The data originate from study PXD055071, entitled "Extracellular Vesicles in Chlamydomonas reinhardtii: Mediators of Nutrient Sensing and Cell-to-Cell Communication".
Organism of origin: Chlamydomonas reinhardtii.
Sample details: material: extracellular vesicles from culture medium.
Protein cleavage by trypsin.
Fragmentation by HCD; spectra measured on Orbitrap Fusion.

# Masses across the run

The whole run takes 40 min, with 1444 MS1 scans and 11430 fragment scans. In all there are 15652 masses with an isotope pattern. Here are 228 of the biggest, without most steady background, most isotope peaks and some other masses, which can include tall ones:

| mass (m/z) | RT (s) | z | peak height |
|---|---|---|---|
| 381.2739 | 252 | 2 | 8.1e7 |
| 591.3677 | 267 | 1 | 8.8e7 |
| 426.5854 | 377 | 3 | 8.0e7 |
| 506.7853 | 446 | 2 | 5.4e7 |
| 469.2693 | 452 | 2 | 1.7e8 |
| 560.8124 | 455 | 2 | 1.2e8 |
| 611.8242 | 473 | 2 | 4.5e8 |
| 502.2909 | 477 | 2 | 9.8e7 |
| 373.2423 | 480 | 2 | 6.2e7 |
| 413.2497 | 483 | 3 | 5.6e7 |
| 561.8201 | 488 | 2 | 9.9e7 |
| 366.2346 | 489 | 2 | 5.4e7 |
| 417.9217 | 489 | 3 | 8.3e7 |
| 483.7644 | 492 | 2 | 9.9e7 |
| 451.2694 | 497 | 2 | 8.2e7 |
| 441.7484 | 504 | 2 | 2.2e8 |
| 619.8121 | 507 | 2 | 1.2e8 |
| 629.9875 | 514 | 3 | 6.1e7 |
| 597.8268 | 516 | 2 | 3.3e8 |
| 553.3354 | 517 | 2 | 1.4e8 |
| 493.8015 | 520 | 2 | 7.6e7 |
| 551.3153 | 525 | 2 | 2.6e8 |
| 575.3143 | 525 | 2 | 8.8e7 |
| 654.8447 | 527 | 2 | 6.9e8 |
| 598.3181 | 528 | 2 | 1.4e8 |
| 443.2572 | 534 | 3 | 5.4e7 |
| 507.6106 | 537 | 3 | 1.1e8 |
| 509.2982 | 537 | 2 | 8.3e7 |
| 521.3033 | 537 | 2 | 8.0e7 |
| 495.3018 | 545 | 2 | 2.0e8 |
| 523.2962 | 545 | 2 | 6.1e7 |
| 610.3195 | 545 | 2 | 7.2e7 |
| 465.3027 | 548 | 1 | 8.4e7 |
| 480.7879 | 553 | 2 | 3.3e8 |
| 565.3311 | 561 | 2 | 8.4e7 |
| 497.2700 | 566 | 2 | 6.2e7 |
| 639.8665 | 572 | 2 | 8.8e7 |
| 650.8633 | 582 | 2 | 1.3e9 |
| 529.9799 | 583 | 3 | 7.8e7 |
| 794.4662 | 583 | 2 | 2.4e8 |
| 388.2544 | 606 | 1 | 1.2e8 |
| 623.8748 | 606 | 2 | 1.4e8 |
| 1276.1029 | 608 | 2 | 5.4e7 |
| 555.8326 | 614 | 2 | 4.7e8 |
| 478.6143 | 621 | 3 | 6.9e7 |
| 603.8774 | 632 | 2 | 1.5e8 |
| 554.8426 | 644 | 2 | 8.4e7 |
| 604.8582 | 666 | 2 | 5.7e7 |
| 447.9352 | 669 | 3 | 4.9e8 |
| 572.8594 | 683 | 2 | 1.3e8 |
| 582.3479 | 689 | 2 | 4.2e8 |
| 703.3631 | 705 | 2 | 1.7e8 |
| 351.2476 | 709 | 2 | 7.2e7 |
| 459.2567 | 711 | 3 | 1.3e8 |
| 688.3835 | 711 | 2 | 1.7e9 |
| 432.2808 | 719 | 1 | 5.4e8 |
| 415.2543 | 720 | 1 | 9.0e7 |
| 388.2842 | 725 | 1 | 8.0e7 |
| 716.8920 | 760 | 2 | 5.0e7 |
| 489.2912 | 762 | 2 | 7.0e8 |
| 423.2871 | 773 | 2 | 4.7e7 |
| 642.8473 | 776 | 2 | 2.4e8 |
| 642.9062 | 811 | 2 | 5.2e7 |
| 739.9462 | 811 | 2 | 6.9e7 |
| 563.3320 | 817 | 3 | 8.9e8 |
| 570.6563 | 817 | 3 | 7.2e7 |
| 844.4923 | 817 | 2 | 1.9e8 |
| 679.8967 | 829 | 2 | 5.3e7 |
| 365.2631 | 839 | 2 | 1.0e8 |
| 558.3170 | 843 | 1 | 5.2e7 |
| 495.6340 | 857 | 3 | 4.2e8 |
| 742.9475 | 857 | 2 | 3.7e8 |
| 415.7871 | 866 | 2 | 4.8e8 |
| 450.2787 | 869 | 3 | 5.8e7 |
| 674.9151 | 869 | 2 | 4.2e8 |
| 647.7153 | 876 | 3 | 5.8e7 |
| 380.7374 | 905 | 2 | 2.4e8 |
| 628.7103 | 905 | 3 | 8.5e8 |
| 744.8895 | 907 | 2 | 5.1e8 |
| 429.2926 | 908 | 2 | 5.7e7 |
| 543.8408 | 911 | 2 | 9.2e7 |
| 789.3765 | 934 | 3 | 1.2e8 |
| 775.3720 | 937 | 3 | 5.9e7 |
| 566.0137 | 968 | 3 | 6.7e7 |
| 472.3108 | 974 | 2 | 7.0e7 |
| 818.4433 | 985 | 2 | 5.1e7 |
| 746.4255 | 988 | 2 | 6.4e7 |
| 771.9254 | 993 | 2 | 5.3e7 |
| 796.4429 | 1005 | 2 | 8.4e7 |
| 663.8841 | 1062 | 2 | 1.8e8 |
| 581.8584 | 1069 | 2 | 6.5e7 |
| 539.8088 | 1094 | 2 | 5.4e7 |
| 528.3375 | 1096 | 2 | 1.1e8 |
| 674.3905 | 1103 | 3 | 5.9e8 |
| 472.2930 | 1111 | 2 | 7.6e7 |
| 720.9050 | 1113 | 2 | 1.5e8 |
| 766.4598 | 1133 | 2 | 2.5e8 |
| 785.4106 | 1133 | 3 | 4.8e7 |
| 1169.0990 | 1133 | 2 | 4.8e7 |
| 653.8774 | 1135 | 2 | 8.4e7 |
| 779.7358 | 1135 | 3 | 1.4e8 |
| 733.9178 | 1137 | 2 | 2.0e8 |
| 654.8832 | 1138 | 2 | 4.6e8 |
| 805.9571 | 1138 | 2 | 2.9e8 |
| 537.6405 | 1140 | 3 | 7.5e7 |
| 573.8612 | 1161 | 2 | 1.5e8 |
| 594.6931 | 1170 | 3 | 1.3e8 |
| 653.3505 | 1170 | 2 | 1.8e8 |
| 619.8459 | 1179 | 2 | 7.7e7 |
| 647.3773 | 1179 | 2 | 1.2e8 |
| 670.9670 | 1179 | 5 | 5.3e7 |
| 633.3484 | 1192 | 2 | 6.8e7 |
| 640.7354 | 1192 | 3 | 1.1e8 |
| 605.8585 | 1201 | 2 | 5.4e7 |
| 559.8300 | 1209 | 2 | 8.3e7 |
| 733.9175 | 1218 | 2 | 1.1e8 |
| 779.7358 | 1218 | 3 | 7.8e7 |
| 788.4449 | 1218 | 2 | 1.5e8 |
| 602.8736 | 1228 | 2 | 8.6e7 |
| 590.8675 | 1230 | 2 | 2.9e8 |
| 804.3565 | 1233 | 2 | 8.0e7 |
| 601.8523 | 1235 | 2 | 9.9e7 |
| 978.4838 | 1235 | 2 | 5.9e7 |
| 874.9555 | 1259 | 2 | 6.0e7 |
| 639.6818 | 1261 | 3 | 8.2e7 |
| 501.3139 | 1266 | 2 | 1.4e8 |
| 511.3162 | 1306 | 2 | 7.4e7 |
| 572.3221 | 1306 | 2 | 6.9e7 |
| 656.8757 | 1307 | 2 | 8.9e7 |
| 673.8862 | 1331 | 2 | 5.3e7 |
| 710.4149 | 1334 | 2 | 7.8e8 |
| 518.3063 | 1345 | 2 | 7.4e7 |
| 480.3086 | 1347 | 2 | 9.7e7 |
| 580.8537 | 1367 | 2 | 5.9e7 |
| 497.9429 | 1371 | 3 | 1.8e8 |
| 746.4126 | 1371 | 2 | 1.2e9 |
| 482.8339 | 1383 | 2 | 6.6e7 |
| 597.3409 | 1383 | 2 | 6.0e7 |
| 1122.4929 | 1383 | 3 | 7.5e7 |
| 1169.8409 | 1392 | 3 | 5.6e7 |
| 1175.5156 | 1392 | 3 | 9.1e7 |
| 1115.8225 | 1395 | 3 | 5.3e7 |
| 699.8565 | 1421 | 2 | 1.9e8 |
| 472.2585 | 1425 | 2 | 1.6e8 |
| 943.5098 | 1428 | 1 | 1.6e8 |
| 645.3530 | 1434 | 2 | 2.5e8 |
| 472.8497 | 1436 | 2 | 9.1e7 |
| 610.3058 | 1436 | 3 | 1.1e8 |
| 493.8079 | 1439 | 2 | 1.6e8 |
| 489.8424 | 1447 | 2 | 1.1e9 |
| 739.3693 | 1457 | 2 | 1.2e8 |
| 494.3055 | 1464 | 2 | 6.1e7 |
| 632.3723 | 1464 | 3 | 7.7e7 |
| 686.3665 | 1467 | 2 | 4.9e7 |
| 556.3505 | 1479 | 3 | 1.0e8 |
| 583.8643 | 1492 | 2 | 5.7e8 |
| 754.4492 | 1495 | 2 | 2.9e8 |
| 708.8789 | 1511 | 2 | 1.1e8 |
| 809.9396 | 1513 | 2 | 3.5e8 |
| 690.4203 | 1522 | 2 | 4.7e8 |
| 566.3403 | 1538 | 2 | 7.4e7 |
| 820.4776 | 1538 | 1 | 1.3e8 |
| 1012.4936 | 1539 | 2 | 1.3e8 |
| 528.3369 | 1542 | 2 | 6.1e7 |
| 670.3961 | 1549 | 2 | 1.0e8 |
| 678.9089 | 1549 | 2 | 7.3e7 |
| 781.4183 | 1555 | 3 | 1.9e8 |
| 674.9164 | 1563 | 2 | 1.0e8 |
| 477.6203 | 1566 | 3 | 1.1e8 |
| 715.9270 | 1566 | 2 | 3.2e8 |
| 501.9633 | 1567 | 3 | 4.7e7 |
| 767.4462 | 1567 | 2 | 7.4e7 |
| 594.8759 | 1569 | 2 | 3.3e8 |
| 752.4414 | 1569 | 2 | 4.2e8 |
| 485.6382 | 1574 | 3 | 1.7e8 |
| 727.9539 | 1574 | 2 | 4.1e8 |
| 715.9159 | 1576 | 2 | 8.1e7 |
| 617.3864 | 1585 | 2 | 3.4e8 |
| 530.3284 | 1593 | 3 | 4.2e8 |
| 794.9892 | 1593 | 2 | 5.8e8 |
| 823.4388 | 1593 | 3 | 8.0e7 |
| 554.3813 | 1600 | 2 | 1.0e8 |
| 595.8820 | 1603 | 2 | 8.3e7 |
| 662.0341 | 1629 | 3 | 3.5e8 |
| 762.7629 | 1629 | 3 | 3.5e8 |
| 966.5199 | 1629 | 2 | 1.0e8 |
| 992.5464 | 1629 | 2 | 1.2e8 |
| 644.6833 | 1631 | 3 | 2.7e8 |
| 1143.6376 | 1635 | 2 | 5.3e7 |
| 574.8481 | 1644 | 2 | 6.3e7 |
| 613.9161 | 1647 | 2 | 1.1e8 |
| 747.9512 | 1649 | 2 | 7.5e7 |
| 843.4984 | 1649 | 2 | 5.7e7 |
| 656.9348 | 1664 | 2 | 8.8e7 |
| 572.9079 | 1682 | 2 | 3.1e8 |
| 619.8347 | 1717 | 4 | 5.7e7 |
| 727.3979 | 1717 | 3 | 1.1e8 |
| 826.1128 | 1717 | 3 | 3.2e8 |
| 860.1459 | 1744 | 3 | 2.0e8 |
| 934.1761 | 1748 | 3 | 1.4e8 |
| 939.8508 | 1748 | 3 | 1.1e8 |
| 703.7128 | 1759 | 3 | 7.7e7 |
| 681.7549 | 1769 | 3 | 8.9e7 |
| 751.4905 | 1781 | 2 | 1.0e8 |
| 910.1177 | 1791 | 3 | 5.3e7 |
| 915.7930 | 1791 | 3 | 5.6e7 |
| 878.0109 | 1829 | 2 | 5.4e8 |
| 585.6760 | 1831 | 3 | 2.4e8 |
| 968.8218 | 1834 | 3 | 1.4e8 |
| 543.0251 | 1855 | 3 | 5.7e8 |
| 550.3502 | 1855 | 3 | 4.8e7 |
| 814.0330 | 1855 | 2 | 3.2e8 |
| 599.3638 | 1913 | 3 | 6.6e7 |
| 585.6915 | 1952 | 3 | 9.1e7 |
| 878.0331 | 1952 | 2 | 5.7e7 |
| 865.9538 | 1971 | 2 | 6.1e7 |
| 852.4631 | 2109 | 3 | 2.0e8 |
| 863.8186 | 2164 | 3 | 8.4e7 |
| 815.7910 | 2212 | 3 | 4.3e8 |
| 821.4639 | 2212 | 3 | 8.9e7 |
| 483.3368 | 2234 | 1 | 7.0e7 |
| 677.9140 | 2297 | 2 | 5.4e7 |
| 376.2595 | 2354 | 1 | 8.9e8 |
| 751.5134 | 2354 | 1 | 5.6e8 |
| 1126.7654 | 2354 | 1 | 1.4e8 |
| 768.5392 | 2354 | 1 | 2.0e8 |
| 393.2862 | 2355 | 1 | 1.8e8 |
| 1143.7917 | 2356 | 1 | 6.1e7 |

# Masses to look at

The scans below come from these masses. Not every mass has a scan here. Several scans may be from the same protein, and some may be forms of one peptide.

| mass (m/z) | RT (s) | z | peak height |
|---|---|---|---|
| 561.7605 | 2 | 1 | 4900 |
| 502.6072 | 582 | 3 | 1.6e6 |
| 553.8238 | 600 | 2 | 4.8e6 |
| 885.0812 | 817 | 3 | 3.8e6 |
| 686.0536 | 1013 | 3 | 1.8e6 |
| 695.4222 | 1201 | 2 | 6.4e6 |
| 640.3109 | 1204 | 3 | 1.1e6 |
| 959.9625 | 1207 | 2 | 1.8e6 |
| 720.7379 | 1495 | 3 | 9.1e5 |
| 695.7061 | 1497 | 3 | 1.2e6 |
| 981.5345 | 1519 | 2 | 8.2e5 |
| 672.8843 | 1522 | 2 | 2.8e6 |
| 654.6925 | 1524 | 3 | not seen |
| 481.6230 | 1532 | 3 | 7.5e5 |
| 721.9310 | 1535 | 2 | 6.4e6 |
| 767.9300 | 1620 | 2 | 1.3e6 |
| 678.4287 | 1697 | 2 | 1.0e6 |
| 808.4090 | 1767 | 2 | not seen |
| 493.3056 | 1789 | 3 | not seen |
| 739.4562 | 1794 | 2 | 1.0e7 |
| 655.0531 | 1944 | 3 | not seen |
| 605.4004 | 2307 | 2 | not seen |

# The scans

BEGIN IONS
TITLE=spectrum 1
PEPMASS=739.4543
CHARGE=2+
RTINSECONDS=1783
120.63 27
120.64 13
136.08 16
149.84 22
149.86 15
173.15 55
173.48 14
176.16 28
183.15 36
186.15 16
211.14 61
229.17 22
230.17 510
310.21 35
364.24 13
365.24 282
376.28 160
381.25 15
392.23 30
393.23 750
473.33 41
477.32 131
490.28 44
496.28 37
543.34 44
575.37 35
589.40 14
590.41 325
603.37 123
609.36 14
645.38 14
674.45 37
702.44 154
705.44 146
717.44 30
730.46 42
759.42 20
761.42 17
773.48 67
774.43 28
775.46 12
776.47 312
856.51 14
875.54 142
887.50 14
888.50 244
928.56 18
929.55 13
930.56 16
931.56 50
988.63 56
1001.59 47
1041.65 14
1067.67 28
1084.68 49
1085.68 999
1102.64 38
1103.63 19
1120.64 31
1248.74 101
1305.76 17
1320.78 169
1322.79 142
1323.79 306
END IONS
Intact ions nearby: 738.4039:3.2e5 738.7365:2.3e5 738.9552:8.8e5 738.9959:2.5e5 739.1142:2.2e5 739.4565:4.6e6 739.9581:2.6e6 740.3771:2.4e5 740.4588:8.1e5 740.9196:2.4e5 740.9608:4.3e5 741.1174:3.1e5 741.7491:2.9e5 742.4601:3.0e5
Marked peaks:
y1+ +K(+229.16) 376.28
y2+ +T 477.32
y3+ +L 590.41
y4+ +D 705.44
y5+ +A 776.47
y6+ +V 875.54
y7+ +L 988.63
y8+ +P 1085.68
y8++ 543.34
b1+ +(+229.16)-Y 393.23
b2+ +P 490.28
b3+ +L 603.37
b4+ +V 702.44
b5+ +A 773.48
b6+ +D 888.50
b7+ +L 1001.59
b8+ +T 1102.64
y8-H2O+ 1067.67
a1+ 365.24
a3+ 575.37
int(PL-CO) 183.15
int(PL) 211.14
int(PLV) 310.21
int(PLVA) 381.25
int(PLVAD) 496.28
int(PLVADL) 609.36
Y immonium 136.08
intact tag 230.17
Best match: (+229.16)-YPLVADLTK(+229.16)
How sure: 99%
From: Peroxiredoxin (CHLRE_02g114600v5, A8I2V3)

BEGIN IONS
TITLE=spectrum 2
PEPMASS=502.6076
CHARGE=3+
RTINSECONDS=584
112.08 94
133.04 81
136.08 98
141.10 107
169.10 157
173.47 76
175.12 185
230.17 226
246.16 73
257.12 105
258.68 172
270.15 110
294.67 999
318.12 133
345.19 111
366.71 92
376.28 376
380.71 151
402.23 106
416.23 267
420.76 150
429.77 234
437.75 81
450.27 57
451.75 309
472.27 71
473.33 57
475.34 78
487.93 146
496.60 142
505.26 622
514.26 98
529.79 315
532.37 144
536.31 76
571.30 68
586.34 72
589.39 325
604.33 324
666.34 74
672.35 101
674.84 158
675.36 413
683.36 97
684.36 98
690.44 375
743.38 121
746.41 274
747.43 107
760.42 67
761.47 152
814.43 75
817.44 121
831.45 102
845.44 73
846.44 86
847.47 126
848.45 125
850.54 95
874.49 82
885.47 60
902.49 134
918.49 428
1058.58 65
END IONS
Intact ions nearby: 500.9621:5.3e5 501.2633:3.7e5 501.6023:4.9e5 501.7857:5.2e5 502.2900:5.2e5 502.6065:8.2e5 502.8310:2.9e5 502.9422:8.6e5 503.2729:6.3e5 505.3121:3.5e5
Marked peaks:
y1+ +R 175.12
y4+ +GLC(+57.02) 505.26
y5+ +V 604.33
y6+ +A 675.36
y7+ +A 746.41
y8+ +A 817.44
y9+ +T 918.49
b3++ +(+229.16)-RSD 294.67
b4++ +T 345.19
b5+ +A 760.42
b5++ 380.71
b6+ +A 831.45
b6++ 416.23
b7+ +A 902.49
b7++ 451.75
b9+ +VG 1058.58
b9++ 529.79
b10++ +L 586.34
b11++ +C(+57.02) 666.34
y2-NH3+ 318.12
b3-NH3+ 571.30
b4-NH3+ 672.35
b6-NH3+ 814.43
b7-NH3+ 885.47
prec-H2O+++ 496.60
C(cam) immonium 133.04
intact tag 230.17
Best match: (+229.16)-RSDTAAAVGLC(+57.02)R
How sure: 99%
From: Peptidase M11 gametolysin domain-containing protein (CHLRE_03g170850v5, A0A2K3DX32)

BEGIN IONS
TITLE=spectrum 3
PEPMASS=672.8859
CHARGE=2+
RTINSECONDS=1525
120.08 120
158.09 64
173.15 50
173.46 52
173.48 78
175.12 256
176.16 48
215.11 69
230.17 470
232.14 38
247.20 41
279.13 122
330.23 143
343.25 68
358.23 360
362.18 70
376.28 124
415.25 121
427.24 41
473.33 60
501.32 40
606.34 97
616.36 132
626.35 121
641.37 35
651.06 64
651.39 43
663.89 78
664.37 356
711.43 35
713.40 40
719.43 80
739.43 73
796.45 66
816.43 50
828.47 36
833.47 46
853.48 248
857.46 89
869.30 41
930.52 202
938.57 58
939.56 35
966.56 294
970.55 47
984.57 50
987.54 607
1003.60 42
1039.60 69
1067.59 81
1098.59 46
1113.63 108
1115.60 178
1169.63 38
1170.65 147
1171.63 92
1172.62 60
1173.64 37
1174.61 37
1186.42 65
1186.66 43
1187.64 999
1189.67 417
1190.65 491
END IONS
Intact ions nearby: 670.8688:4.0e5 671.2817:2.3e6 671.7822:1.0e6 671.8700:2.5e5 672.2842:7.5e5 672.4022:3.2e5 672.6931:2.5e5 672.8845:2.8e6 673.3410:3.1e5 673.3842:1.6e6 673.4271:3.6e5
Marked peaks:
y1+ +R 175.12
y2+ +G 232.14
y6+ 606.34
y7+ +L 719.43
y8+ +N 833.47
y9+ +P 930.52
y10+ +G 987.54
b1+ +(+229.16)-Q 358.23
b2+ +G 415.25
b4+ +PN 626.35
b5+ +L 739.43
b6+ +G 796.45
b7+ +G 853.48
b8+ +L 966.56
b9+ +F 1113.63
b10+ +G 1170.65
y1-NH3+ 158.09
y2-NH3+ 215.11
y3-NH3+ 362.18
y8-NH3+ 816.43
a1+ 330.23
prec-H2O++ 663.89
prec-NH3++ 664.37
F immonium 120.08
intact tag 230.17
Best match: (+229.16)-QGPNLGGLFGR
How sure: 99%
From: Cytochrome c (CYC1, P15451)

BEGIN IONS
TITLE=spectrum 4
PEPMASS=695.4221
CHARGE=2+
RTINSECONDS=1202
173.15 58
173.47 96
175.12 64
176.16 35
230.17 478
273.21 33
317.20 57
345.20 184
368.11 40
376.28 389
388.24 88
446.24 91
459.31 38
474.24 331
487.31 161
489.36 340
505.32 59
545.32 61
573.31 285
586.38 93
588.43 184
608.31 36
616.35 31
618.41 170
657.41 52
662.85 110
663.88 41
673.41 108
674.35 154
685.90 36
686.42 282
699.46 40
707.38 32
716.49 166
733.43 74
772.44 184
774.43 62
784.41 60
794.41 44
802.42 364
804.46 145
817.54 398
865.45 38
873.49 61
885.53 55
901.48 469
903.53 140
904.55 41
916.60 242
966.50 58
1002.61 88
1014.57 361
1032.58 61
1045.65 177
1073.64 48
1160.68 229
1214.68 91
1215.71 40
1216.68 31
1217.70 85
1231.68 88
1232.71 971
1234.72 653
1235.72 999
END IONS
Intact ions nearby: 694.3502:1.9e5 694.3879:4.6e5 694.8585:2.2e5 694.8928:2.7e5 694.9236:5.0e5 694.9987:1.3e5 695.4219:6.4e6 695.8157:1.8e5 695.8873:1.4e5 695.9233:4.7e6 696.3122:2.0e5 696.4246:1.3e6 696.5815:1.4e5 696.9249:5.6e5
Marked peaks:
y1+ +K(+229.16) 376.28
y2+ +E 505.32
y3+ +I 618.41
y4+ +D 733.43
y5+ +A 804.46
y6+ +V 903.53
y7+ +V 1002.61
y8+ +A 1073.64
b1+ +(+229.16)-S 317.20
b2+ +A 388.24
b3+ +V 487.31
b4+ +V 586.38
b5+ +A 657.41
b6+ +D 772.44
b7+ +I 885.53
b8+ +E 1014.57
a3+ 459.31
prec-H2O++ 686.42
intact tag 230.17
Best match: (+229.16)-SAVVADIEK(+229.16)
How sure: 99%
From: NAD-dependent epimerase/dehydratase (EZY22, A2PZD2)

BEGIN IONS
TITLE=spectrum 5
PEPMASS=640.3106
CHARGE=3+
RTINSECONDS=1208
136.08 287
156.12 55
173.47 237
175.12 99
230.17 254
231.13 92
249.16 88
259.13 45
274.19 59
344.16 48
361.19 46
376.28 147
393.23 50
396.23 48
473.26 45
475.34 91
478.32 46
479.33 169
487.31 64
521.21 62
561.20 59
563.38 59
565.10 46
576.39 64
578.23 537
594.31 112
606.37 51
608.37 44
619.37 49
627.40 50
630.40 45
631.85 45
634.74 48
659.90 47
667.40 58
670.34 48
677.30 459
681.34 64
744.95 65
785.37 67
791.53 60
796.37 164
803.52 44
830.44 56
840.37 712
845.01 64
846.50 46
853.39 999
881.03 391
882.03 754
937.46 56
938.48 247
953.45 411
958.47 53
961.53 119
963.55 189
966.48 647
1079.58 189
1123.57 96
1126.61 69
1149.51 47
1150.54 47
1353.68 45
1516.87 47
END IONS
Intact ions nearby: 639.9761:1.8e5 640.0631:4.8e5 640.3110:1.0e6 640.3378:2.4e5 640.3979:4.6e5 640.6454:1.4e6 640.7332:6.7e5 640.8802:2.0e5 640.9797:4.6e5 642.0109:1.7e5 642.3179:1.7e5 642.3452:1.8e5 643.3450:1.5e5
Marked peaks:
y1+ +R 175.12
y3+ +GE 361.19
y4+ +C(+57.02) 521.21
y5+ +G 578.23
y6+ +V 677.30
y7+ +Y 840.37
y8+ +I 953.45
y10+ +GI 1123.57
b1+ +(+229.16)-Y 393.23
b3+ +SN 594.31
b4+ +S 681.34
b5+ +D 796.37
b6+ +G 853.39
b7+ +I 966.48
y3-NH3+ 344.16
y5-NH3+ 561.20
a7+ 938.48
Y immonium 136.08
intact tag 230.17
Best match: (+229.16)-YSNSDGIIYVGC(+57.02)GER
How sure: 99%
From: H(+)-transporting two-sector ATPase (CHLRE_10g461050v5, A8I164)

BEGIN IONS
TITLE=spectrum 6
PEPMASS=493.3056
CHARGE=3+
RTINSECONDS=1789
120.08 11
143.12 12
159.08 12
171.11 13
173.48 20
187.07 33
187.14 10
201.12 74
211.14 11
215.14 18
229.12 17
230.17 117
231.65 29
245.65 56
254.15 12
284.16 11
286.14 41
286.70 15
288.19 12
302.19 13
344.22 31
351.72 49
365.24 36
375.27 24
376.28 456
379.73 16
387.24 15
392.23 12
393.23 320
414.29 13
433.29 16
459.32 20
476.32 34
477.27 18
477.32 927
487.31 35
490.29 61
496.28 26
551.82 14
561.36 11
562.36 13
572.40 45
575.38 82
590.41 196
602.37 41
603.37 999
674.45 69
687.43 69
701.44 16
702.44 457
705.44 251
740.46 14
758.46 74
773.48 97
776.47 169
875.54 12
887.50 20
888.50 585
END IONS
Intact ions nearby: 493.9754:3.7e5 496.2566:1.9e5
The same neutral mass as scan 1, in a different charge state and at about the same time. Shared peaks include that scan's b5+, b6+, y1+, y2+, y3+, y4+, y5+ and y6+.
Marked peaks:
y1+ +K(+229.16) 376.28
y2+ +T 477.32
y3+ +L 590.41
y4+ +D 705.44
y5+ +A 776.47
y6+ +V 875.54
b1+ +(+229.16)-Y 393.23
b2+ +P 490.29
b3+ +L 603.37
b4+ +V 702.44
b5+ +A 773.48
b6+ +D 888.50
y2-H2O+ 459.32
y3-H2O+ 572.40
y3-H2O++ 286.70
y4-H2O+ 687.43
y4-H2O++ 344.22
y5-H2O+ 758.46
y5-H2O++ 379.73
a1+ 365.24
a3+ 575.38
a4+ 674.45
prec-H2O+++ 487.31
int(VA-CO) 143.12
int(AD-CO) 159.08
int(VA) 171.11
int(AD) 187.07
int(LT-CO) 187.14
int(DL-CO) 201.12
int(PL) 211.14
int(LT) 215.14
int(DL) 229.12
int(VAD) 286.14
int(PLVAD) 496.28
intact tag 230.17
Best match: (+229.16)-YPLVADLTK(+229.16)
How sure: 99%
From: Peroxiredoxin (CHLRE_02g114600v5, A8I2V3)

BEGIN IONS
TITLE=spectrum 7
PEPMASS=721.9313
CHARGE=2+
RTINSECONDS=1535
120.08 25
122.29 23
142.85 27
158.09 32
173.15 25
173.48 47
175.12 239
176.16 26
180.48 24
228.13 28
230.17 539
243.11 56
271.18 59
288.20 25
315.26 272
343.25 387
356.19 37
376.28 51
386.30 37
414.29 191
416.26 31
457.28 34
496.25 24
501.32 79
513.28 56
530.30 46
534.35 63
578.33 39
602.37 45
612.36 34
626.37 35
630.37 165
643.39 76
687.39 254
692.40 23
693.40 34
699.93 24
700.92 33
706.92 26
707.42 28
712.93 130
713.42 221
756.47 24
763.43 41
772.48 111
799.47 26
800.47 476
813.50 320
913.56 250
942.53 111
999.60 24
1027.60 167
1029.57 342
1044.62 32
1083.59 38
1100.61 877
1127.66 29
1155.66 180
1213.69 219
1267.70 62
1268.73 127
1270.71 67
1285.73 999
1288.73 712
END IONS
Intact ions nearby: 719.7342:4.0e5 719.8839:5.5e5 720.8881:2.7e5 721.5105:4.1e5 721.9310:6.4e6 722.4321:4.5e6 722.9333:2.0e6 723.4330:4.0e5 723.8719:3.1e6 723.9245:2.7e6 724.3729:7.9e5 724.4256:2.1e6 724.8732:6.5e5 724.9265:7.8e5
Marked peaks:
y1+ +R 175.12
y2+ +I 288.20
y3+ +Q 416.26
y4+ +N 530.30
y5+ +L 643.39
y6+ +I 756.47
y7+ +G 813.50
y8+ +E 942.53
y9+ +S 1029.57
y10+ +A 1100.61
b1+ +(+229.16)-I 343.25
b2+ +A 414.29
b3+ +S 501.32
b4+ +E 630.37
b5+ +G 687.39
b6+ +I 800.47
b7+ +L 913.56
b8+ +N 1027.60
b9+ +Q 1155.66
y1-NH3+ 158.09
y2-NH3+ 271.18
y4-NH3+ 513.28
y5-NH3+ 626.37
y10-NH3+ 1083.59
b4-H2O+ 612.36
a1+ 315.26
a2+ 386.30
a4+ 602.37
a6+ 772.48
a9+ 1127.66
prec-H2O++ 712.93
prec-NH3++ 713.42
int(LN) 228.13
int(NQ) 243.11
int(LNQ) 356.19
intact tag 230.17
Best match: (+229.16)-IASEGILNQIR
How sure: 99%
From: Large ribosomal subunit protein bL9c (CHLRE_12g556050v5, A0A2K3D5T7)

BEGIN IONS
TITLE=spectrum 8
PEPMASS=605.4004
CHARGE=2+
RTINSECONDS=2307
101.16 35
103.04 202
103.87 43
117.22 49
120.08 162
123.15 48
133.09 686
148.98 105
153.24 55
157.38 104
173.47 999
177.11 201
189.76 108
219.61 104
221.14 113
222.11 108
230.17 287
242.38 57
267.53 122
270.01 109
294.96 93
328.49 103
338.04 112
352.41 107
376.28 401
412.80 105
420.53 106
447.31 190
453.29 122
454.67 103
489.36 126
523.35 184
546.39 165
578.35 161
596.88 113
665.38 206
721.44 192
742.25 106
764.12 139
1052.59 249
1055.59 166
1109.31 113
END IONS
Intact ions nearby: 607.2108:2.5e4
Marked peaks: nothing assigned
Best match: no peptide assigned

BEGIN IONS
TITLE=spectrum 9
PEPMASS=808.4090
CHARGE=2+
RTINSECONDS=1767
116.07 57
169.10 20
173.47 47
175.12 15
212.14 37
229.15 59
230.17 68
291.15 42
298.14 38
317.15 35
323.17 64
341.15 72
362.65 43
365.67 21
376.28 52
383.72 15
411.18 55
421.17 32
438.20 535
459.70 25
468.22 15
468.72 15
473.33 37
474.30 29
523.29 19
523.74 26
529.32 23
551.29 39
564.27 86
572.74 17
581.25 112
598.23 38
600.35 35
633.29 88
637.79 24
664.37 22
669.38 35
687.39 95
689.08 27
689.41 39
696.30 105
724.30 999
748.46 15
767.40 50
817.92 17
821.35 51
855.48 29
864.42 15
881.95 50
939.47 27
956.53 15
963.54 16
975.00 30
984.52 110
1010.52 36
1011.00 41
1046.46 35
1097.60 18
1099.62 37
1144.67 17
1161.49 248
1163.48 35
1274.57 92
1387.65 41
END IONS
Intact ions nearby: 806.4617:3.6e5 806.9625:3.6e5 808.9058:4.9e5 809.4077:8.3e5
Marked peaks:
y1+ +P 116.07
y2+ +L 229.15
b3+ +(+229.16)-SSC(+57.02) 564.27
b4+ +C(+57.02) 724.30
b5+ +P 821.35
b7+ +PQ 1046.46
b8+ +D 1161.49
b9+ +L 1274.57
b10+ +L 1387.65
a4+ 696.30
int(PPQ) 323.17
int(PQD) 341.15
int(PPQD) 438.20
int(PPQDL) 551.29
intact tag 230.17
Best match: (+229.16)-SSC(+57.02)C(+57.02)PPQDLLLP
How sure: 95%
From: Pherophorin domain-containing protein (CHLRE_03g192201v5, A0A2K3DYD2)

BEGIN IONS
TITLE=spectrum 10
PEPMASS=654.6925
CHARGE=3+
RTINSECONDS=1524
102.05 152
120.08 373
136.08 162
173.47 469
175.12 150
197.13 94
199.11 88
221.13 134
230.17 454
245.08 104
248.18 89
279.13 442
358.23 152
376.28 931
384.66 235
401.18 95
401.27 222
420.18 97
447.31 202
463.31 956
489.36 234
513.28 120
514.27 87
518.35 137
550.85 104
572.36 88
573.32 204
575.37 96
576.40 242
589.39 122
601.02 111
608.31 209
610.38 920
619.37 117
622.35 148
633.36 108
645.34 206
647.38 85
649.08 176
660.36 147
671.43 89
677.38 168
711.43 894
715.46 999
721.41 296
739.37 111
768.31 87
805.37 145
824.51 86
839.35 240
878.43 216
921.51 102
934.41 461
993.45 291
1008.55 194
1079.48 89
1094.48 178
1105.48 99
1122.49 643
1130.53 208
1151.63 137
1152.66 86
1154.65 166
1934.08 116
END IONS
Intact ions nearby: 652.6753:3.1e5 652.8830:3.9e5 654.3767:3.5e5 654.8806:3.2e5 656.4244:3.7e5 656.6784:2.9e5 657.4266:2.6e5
Marked peaks:
y1+ +K(+229.16) 376.28
y2+ +I 489.36
y4+ +PE 715.46
y4++ 358.23
b4+ 645.34
b5+ +C(+57.02) 805.37
b6+ +E 934.41
b8-H2O+ 1130.53
E immonium 102.05
intact tag 230.17
Best match: (+229.16)-NVSDC(+57.02)EITVPEIK(+229.16)
How sure: 99%
From: Large ribosomal subunit protein bL9c (CHLRE_12g556050v5, A0A2K3D5T7)

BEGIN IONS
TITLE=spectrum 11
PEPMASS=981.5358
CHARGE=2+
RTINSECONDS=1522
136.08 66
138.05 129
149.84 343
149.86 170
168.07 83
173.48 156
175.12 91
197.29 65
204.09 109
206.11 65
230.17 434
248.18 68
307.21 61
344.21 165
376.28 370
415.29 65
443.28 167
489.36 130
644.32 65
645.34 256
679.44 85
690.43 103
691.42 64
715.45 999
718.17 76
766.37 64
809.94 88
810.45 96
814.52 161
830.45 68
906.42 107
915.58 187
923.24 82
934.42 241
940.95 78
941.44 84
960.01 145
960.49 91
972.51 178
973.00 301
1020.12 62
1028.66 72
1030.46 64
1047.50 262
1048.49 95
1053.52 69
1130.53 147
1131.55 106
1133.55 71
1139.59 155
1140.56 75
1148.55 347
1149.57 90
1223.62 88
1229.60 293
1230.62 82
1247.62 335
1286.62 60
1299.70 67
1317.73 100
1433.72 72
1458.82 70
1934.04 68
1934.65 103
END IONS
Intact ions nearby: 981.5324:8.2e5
The same neutral mass as scan 10, in a different charge state and at about the same time. The peaks in common include scan 10's b4+, b6+, y1+, y2+ and y4+.
Marked peaks:
y1+ +K(+229.16) 376.28
y2+ +I 489.36
y4+ +PE 715.45
y5+ +V 814.52
y6+ +T 915.58
y7+ +I 1028.66
y9+ +C(+57.02)E 1317.73
b1+ +(+229.16)-N 344.21
b2+ +V 443.28
b4+ +SD 645.34
b6+ +C(+57.02)E 934.42
b7+ +I 1047.50
b8+ +T 1148.55
b9+ +V 1247.62
b8-H2O+ 1130.53
b9-H2O+ 1229.60
a2+ 415.29
a6+ 906.42
intact tag 230.17
Best match: (+229.16)-NVSDC(+57.02)EITVPEIK(+229.16)
How sure: 99%
From: Large ribosomal subunit protein bL9c (CHLRE_12g556050v5, A0A2K3D5T7)

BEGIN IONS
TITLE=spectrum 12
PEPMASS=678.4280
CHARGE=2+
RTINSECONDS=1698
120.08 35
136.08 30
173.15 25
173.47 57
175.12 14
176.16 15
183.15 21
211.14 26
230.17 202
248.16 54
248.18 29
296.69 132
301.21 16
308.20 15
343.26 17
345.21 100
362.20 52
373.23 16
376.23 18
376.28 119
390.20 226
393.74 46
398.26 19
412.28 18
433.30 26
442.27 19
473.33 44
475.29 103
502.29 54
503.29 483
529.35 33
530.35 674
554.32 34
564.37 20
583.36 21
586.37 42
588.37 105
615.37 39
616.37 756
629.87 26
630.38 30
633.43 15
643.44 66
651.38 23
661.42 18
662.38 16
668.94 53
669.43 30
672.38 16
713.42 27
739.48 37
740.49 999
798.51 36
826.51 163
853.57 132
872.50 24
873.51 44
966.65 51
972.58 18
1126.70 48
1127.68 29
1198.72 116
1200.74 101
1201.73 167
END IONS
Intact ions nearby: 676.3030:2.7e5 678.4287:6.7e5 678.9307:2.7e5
Marked peaks:
y1+ +K(+229.16) 376.28
y2+ +G 433.30
y3+ +P 530.35
y4+ +L 643.44
y5+ +P 740.49
y6+ +I 853.57
y7+ +L 966.65
b1+ +(+229.16)-C(+57.02) 390.20
b2+ +L 503.29
b3+ +I 616.37
b4+ +P 713.42
b5+ +L 826.51
a1+ 362.20
a2+ 475.29
a3+ 588.37
int(IP-CO) 183.15
int(IP) 211.14
int(PLP) 308.20
intact tag 230.17
Best match: (+229.16)-C(+57.02)LIPLPGK(+229.16)
How sure: 99%
From: Peptidase M11 gametolysin domain-containing protein (CHLRE_03g170850v5, A0A2K3DX32)

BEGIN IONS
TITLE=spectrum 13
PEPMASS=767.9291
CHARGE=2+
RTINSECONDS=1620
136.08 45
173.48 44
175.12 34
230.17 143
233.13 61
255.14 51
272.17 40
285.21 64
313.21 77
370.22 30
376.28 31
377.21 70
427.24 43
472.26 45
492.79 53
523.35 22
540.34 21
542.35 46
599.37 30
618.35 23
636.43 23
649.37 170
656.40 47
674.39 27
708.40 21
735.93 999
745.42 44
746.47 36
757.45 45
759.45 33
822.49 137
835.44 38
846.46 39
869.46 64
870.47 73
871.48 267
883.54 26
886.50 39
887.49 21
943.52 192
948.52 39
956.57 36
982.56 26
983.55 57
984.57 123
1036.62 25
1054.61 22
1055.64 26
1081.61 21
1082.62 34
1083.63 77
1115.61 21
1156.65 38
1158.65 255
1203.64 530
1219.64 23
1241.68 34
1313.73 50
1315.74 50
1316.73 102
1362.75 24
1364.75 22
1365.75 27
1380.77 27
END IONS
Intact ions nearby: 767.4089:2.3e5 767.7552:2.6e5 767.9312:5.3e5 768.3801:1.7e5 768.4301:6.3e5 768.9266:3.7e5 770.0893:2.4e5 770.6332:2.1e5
Marked peaks:
y1+ +R 175.12
y2+ +P 272.17
y5+ +LTY 649.37
y7+ +AD 835.44
y8+ +I 948.52
y10+ +PI 1158.65
b1+ +(+229.16)-M(+15.99) 377.21
b6+ 886.50
y2-NH3+ 255.14
b3-CH4SO+ 523.35
b4-CH4SO+ 636.43
b6-CH4SO+ 822.49
b8-CH4SO+ 1036.62
b8-H2O+ 1082.62
prec-CH4SO++ 735.93
Y immonium 136.08
intact tag 230.17
Best match: (+229.16)-M(+15.99)PIIADLTYPR
How sure: 99%
From: NAD-dependent epimerase/dehydratase (EZY22, A2PZD2)

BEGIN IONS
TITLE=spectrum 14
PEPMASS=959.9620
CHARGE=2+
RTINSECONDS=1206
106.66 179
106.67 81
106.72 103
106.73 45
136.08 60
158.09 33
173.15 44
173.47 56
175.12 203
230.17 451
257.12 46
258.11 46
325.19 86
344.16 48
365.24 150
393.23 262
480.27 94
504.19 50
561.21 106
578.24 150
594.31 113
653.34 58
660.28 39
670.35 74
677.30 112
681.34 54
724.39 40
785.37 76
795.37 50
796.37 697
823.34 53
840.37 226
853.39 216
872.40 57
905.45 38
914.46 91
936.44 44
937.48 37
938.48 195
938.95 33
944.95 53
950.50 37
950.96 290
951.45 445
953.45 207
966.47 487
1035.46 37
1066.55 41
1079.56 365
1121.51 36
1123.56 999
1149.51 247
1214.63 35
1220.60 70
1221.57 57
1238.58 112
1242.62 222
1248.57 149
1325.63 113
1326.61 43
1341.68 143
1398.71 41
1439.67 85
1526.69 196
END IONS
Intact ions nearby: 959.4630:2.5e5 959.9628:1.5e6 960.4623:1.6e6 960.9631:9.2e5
The same neutral mass as scan 5, in a different charge state and at about the same time. The peaks in common include that scan's b6+, b7+, y1+, y5+, y6+, y7+, y8+ and y10+.
Marked peaks:
y1+ +R 175.12
y5+ 578.24
y6+ +V 677.30
y7+ +Y 840.37
y8+ +I 953.45
y9+ +I 1066.55
y10+ +G 1123.56
y11+ +D 1238.58
y13+ +NS 1439.67
y14+ +S 1526.69
b1+ +(+229.16)-Y 393.23
b2+ +S 480.27
b3+ +N 594.31
b4+ +S 681.34
b5+ +D 796.37
b6+ +G 853.39
b7+ +I 966.47
b8+ +I 1079.56
b9+ +Y 1242.62
b10+ +V 1341.68
b11+ +G 1398.71
y1-NH3+ 158.09
y3-NH3+ 344.16
y4-NH3+ 504.19
y5-NH3+ 561.21
y6-NH3+ 660.28
y7-NH3+ 823.34
y11-NH3+ 1221.57
a1+ 365.24
a4+ 653.34
a7+ 938.48
a9+ 1214.63
prec-H2O++ 950.96
prec-NH3++ 951.45
Y immonium 136.08
intact tag 230.17
Best match: (+229.16)-YSNSDGIIYVGC(+57.02)GER
How sure: 99%
From: H(+)-transporting two-sector ATPase (CHLRE_10g461050v5, A8I164)

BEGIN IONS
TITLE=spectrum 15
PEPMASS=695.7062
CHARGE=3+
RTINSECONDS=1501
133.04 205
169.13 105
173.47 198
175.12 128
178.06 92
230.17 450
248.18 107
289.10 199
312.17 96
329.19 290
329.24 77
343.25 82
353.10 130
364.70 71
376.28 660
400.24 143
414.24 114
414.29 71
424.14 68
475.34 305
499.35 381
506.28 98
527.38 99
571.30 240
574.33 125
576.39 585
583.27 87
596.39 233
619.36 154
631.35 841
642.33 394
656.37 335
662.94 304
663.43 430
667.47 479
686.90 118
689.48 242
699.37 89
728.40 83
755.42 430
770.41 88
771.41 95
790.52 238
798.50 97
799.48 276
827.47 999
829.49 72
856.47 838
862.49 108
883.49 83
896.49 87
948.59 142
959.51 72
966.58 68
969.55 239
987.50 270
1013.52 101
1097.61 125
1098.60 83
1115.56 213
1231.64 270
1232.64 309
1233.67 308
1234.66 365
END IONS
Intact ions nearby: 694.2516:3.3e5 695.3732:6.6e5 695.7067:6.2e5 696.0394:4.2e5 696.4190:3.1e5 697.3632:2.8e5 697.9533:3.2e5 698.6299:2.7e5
Marked peaks:
y1+ +R 175.12
y3+ +PG 329.19
y5+ +NQ 571.30
y6+ +A 642.33
y7+ +L 755.42
y8+ +T 856.47
y9+ +L 969.55
y10+ +Q 1097.61
b1+ +(+229.16)-L 343.25
b3+ +C(+57.02)A 574.33
b4+ +G 631.35
b5+ +P 728.40
b6+ +V 827.47
b7+ +C(+57.02) 987.50
b8+ +Q 1115.56
y3-NH3+ 312.17
int(C(+57.02)AG) 289.10
C(cam) immonium 133.04
intact tag 230.17
Best match: (+229.16)-LC(+57.02)AGPVC(+57.02)QLTLANQPGR isolated at M+1
How sure: 99%
From: Pherophorin domain-containing protein (CHLRE_03g192201v5, A0A2K3DYD2)

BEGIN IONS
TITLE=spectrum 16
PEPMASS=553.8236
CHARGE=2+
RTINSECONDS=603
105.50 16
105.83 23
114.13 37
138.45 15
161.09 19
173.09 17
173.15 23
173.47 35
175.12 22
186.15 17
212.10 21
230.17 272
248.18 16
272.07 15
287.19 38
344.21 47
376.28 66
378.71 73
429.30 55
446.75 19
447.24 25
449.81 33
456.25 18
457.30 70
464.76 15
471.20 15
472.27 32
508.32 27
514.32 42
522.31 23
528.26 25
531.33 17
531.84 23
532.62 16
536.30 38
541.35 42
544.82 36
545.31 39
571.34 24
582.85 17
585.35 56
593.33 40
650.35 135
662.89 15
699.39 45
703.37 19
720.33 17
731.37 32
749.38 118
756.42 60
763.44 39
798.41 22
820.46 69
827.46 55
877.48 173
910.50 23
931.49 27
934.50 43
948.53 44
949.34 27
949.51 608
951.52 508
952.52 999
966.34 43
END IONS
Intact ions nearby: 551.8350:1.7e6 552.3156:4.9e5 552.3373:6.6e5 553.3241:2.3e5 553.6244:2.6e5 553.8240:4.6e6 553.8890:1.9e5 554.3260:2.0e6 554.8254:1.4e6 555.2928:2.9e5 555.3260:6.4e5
Marked peaks:
y1+ +K(+229.16) 376.28
y2+ +C(+57.02) 536.30
y3+ +G 593.33
y4+ +G 650.35
y5+ +L 763.44
y6+ +G 820.46
b1+ +(+229.16)-G 287.19
b2+ +G 344.21
b3+ +L 457.30
b4+ +G 514.32
b5+ +G 571.34
b6+ +C(+57.02) 731.37
a3+ 429.30
prec-H2O++ 544.82
prec-NH3++ 545.31
intact tag 230.17
Best match: (+229.16)-GGLGGC(+57.02)K(+229.16)
How sure: 99%
From: Peroxiredoxin (CHLRE_02g114600v5, A8I2V3)

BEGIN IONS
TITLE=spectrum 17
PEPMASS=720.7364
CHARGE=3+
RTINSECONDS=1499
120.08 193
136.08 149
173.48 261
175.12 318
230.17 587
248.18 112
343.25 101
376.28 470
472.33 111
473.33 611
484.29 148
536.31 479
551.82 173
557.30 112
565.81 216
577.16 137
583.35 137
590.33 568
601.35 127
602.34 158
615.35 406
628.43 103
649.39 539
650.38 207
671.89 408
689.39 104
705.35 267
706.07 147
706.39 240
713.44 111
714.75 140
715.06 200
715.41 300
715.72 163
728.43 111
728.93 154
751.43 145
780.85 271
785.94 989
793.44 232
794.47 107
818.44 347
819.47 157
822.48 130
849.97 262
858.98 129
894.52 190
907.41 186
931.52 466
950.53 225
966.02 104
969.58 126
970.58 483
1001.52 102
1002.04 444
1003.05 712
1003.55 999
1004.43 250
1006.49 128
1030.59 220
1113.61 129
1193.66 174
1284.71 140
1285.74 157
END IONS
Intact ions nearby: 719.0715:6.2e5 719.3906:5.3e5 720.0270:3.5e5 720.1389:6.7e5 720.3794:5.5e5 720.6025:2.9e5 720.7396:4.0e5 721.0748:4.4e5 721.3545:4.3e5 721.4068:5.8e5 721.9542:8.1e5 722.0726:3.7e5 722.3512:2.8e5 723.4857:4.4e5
Marked peaks:
y1+ +R 175.12
y5+ 590.33
y6+ +D 705.35
y7+ +L 818.44
y8+ +L 931.52
y9+ +V 1030.59
y10+ +Y 1193.66
y15++ 858.98
b7++ 484.29
b8++ +Y 565.81
b9++ +V 615.35
b10++ +L 671.89
b11++ +L 728.43
b12++ +D 785.94
b13++ +Q 849.97
b3-NH3+ 583.35
b5-NH3+ 751.43
b6-NH3+ 822.48
b7-NH3+ 950.53
b8-NH3++ 557.30
prec-NH3+++ 715.06
Y immonium 136.08
intact tag 230.17
b11++ M+1 728.93
Best match: (+229.16)-VDRPAAQYVLLDQVTSR
How sure: 99%
From: Chitinase (CHLRE_05g245352v5, A0A2K3DSA5)

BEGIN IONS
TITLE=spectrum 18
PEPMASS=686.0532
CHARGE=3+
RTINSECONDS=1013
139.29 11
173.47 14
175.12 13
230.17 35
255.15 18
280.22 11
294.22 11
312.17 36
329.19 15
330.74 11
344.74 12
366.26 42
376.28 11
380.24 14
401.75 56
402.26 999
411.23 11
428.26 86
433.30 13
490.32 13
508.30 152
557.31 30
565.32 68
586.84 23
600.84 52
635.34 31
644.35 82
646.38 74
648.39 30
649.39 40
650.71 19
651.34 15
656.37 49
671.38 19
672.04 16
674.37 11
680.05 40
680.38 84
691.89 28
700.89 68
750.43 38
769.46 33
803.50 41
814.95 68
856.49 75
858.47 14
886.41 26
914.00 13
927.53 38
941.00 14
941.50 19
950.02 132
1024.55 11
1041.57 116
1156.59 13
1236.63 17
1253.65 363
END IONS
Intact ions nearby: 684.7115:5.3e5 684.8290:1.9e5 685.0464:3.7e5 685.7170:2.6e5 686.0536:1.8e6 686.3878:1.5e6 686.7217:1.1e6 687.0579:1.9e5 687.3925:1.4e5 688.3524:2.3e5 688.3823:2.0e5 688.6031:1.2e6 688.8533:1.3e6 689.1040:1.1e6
Marked peaks:
y1+ +R 175.12
y3+ +GP 329.19
y4+ +V 428.26
y5+ +E 557.31
y6+ +V 656.37
y7+ +L 769.46
y8+ +S 856.49
y9+ +A 927.53
y10+ +N 1041.57
y11+ +D 1156.59
y12+ +P 1253.65
b1++ +(+229.16)-K(+229.16) 294.22
b2++ +T 344.74
b3+ +D 803.50
b3++ 402.26
b5++ +PD 508.30
b6++ +N 565.32
b7++ +A 600.84
b8++ +S 644.35
b9++ +L 700.89
b10++ +V 750.43
b11++ +E 814.95
y2-NH3+ 255.15
y3-NH3+ 312.17
y4-NH3+ 411.23
y10-NH3+ 1024.55
y12-NH3+ 1236.63
b8-H2O++ 635.34
b9-H2O++ 691.89
prec-H2O+++ 680.05
prec-NH3+++ 680.38
intact tag 230.17
Best match: (+229.16)-K(+229.16)TDPDNASLVEVGPR
How sure: 99%
From: Brix domain-containing protein (CHLRE_02g095400v5, A0A2K3E1Y3)

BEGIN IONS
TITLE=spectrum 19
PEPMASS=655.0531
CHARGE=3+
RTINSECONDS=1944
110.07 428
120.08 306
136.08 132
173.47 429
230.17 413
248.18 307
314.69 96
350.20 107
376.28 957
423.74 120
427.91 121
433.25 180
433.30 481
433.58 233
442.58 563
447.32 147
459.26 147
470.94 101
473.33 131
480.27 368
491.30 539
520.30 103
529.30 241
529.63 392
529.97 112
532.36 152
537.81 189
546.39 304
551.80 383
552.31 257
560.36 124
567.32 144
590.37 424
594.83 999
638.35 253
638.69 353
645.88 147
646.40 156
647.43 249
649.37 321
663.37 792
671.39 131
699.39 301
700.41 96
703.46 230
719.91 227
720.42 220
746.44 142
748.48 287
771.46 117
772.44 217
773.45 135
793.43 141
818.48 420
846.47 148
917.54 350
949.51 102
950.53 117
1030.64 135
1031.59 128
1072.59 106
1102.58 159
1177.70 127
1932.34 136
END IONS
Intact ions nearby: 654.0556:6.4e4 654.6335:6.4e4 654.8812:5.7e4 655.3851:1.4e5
Marked peaks:
y1+ +K(+229.16) 376.28
y2+ +G 433.30
y3+ +I 546.39
y4+ +T 647.43
y5+ +T 748.48
b5+ 699.39
b6+ +F 846.47
b9+ +ANA 1102.58
prec-NH3+++ 649.37
F immonium 120.08
intact tag 230.17
Best match: (+229.16)-AQAQAFANALTTIGK(+229.16)
How sure: 99%
From: Large ribosomal subunit protein bL9c (CHLRE_12g556050v5, A0A2K3D5T7)

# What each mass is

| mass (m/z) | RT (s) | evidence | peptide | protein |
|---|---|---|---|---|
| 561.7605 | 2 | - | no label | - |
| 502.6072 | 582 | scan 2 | (+229.16)-RSDTAAAVGLC(+57.02)R | Peptidase M11 gametolysin domain-containing protein (A0A2K3DX32) |
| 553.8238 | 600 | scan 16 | (+229.16)-GGLGGC(+57.02)K(+229.16) | Peroxiredoxin (A8I2V3) |
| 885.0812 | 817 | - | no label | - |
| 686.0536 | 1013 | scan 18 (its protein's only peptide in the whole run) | (+229.16)-K(+229.16)TDPDNASLVEVGPR | Brix domain-containing protein (A0A2K3E1Y3) (rests on one peptide) |
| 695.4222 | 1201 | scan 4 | (+229.16)-SAVVADIEK(+229.16) | EZY22 |
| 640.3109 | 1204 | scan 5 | (+229.16)-YSNSDGIIYVGC(+57.02)GER | H(+)-transporting two-sector ATPase (A8I164) |
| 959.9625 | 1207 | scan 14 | (+229.16)-YSNSDGIIYVGC(+57.02)GER | H(+)-transporting two-sector ATPase (A8I164) |
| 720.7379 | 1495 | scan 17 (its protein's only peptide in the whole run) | (+229.16)-VDRPAAQYVLLDQVTSR | Chitinase (A0A2K3DSA5) (rests on one peptide) |
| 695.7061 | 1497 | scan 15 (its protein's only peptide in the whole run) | (+229.16)-LC(+57.02)AGPVC(+57.02)QLTLANQPGR isolated at M+1 | Pherophorin domain-containing protein (A0A2K3DYD2) (rests on one peptide) |
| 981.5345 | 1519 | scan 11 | (+229.16)-NVSDC(+57.02)EITVPEIK(+229.16) | Large ribosomal subunit protein bL9c (A0A2K3D5T7) |
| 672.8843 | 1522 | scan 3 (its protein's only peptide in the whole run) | (+229.16)-QGPNLGGLFGR | CYC1 (rests on one peptide) |
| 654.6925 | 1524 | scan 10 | (+229.16)-NVSDC(+57.02)EITVPEIK(+229.16) | Large ribosomal subunit protein bL9c (A0A2K3D5T7) |
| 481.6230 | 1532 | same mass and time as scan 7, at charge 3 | (+229.16)-IASEGILNQIR | Large ribosomal subunit protein bL9c (A0A2K3D5T7) |
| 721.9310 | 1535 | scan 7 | (+229.16)-IASEGILNQIR | Large ribosomal subunit protein bL9c (A0A2K3D5T7) |
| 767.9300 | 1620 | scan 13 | (+229.16)-M(+15.99)PIIADLTYPR | EZY22 |
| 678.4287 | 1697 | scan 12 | (+229.16)-C(+57.02)LIPLPGK(+229.16) | Peptidase M11 gametolysin domain-containing protein (A0A2K3DX32) |
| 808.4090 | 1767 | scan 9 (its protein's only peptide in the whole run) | (+229.16)-SSC(+57.02)C(+57.02)PPQDLLLP | Pherophorin domain-containing protein (A0A2K3DYD2) (rests on one peptide) |
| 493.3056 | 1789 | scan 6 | (+229.16)-YPLVADLTK(+229.16) | Peroxiredoxin (A8I2V3) |
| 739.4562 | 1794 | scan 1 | (+229.16)-YPLVADLTK(+229.16) | Peroxiredoxin (A8I2V3) |
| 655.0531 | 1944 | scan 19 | (+229.16)-AQAQAFANALTTIGK(+229.16) | Large ribosomal subunit protein bL9c (A0A2K3D5T7) |
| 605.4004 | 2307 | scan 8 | no label | - |

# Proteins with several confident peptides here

- Scans 1, 6 and 16: 2 peptides of Peroxiredoxin (CHLRE_02g114600v5, A8I2V3). These scans cover residues 91-106 of its 198 residues.
- Scans 2 and 12: 2 peptides of Peptidase M11 gametolysin domain-containing protein (CHLRE_03g170850v5, A0A2K3DX32). These scans cover residues 240-247 and 619-630 of its 653 residues.
- Scans 4 and 13: 2 peptides of NAD-dependent epimerase/dehydratase (EZY22, A2PZD2). These scans cover residues 49-57 and 167-177 of its 310 residues.
- Scans 7, 10, 11 and 19: 3 peptides of Large ribosomal subunit protein bL9c (CHLRE_12g556050v5, A0A2K3D5T7). These scans cover residues 74-84, 99-113 and 146-158 of its 200 residues.
- Scans 9 and 15: 2 peptides of Pherophorin domain-containing protein (CHLRE_03g192201v5, A0A2K3DYD2). These scans cover residues 670-686 and 689-700 of its 700 residues.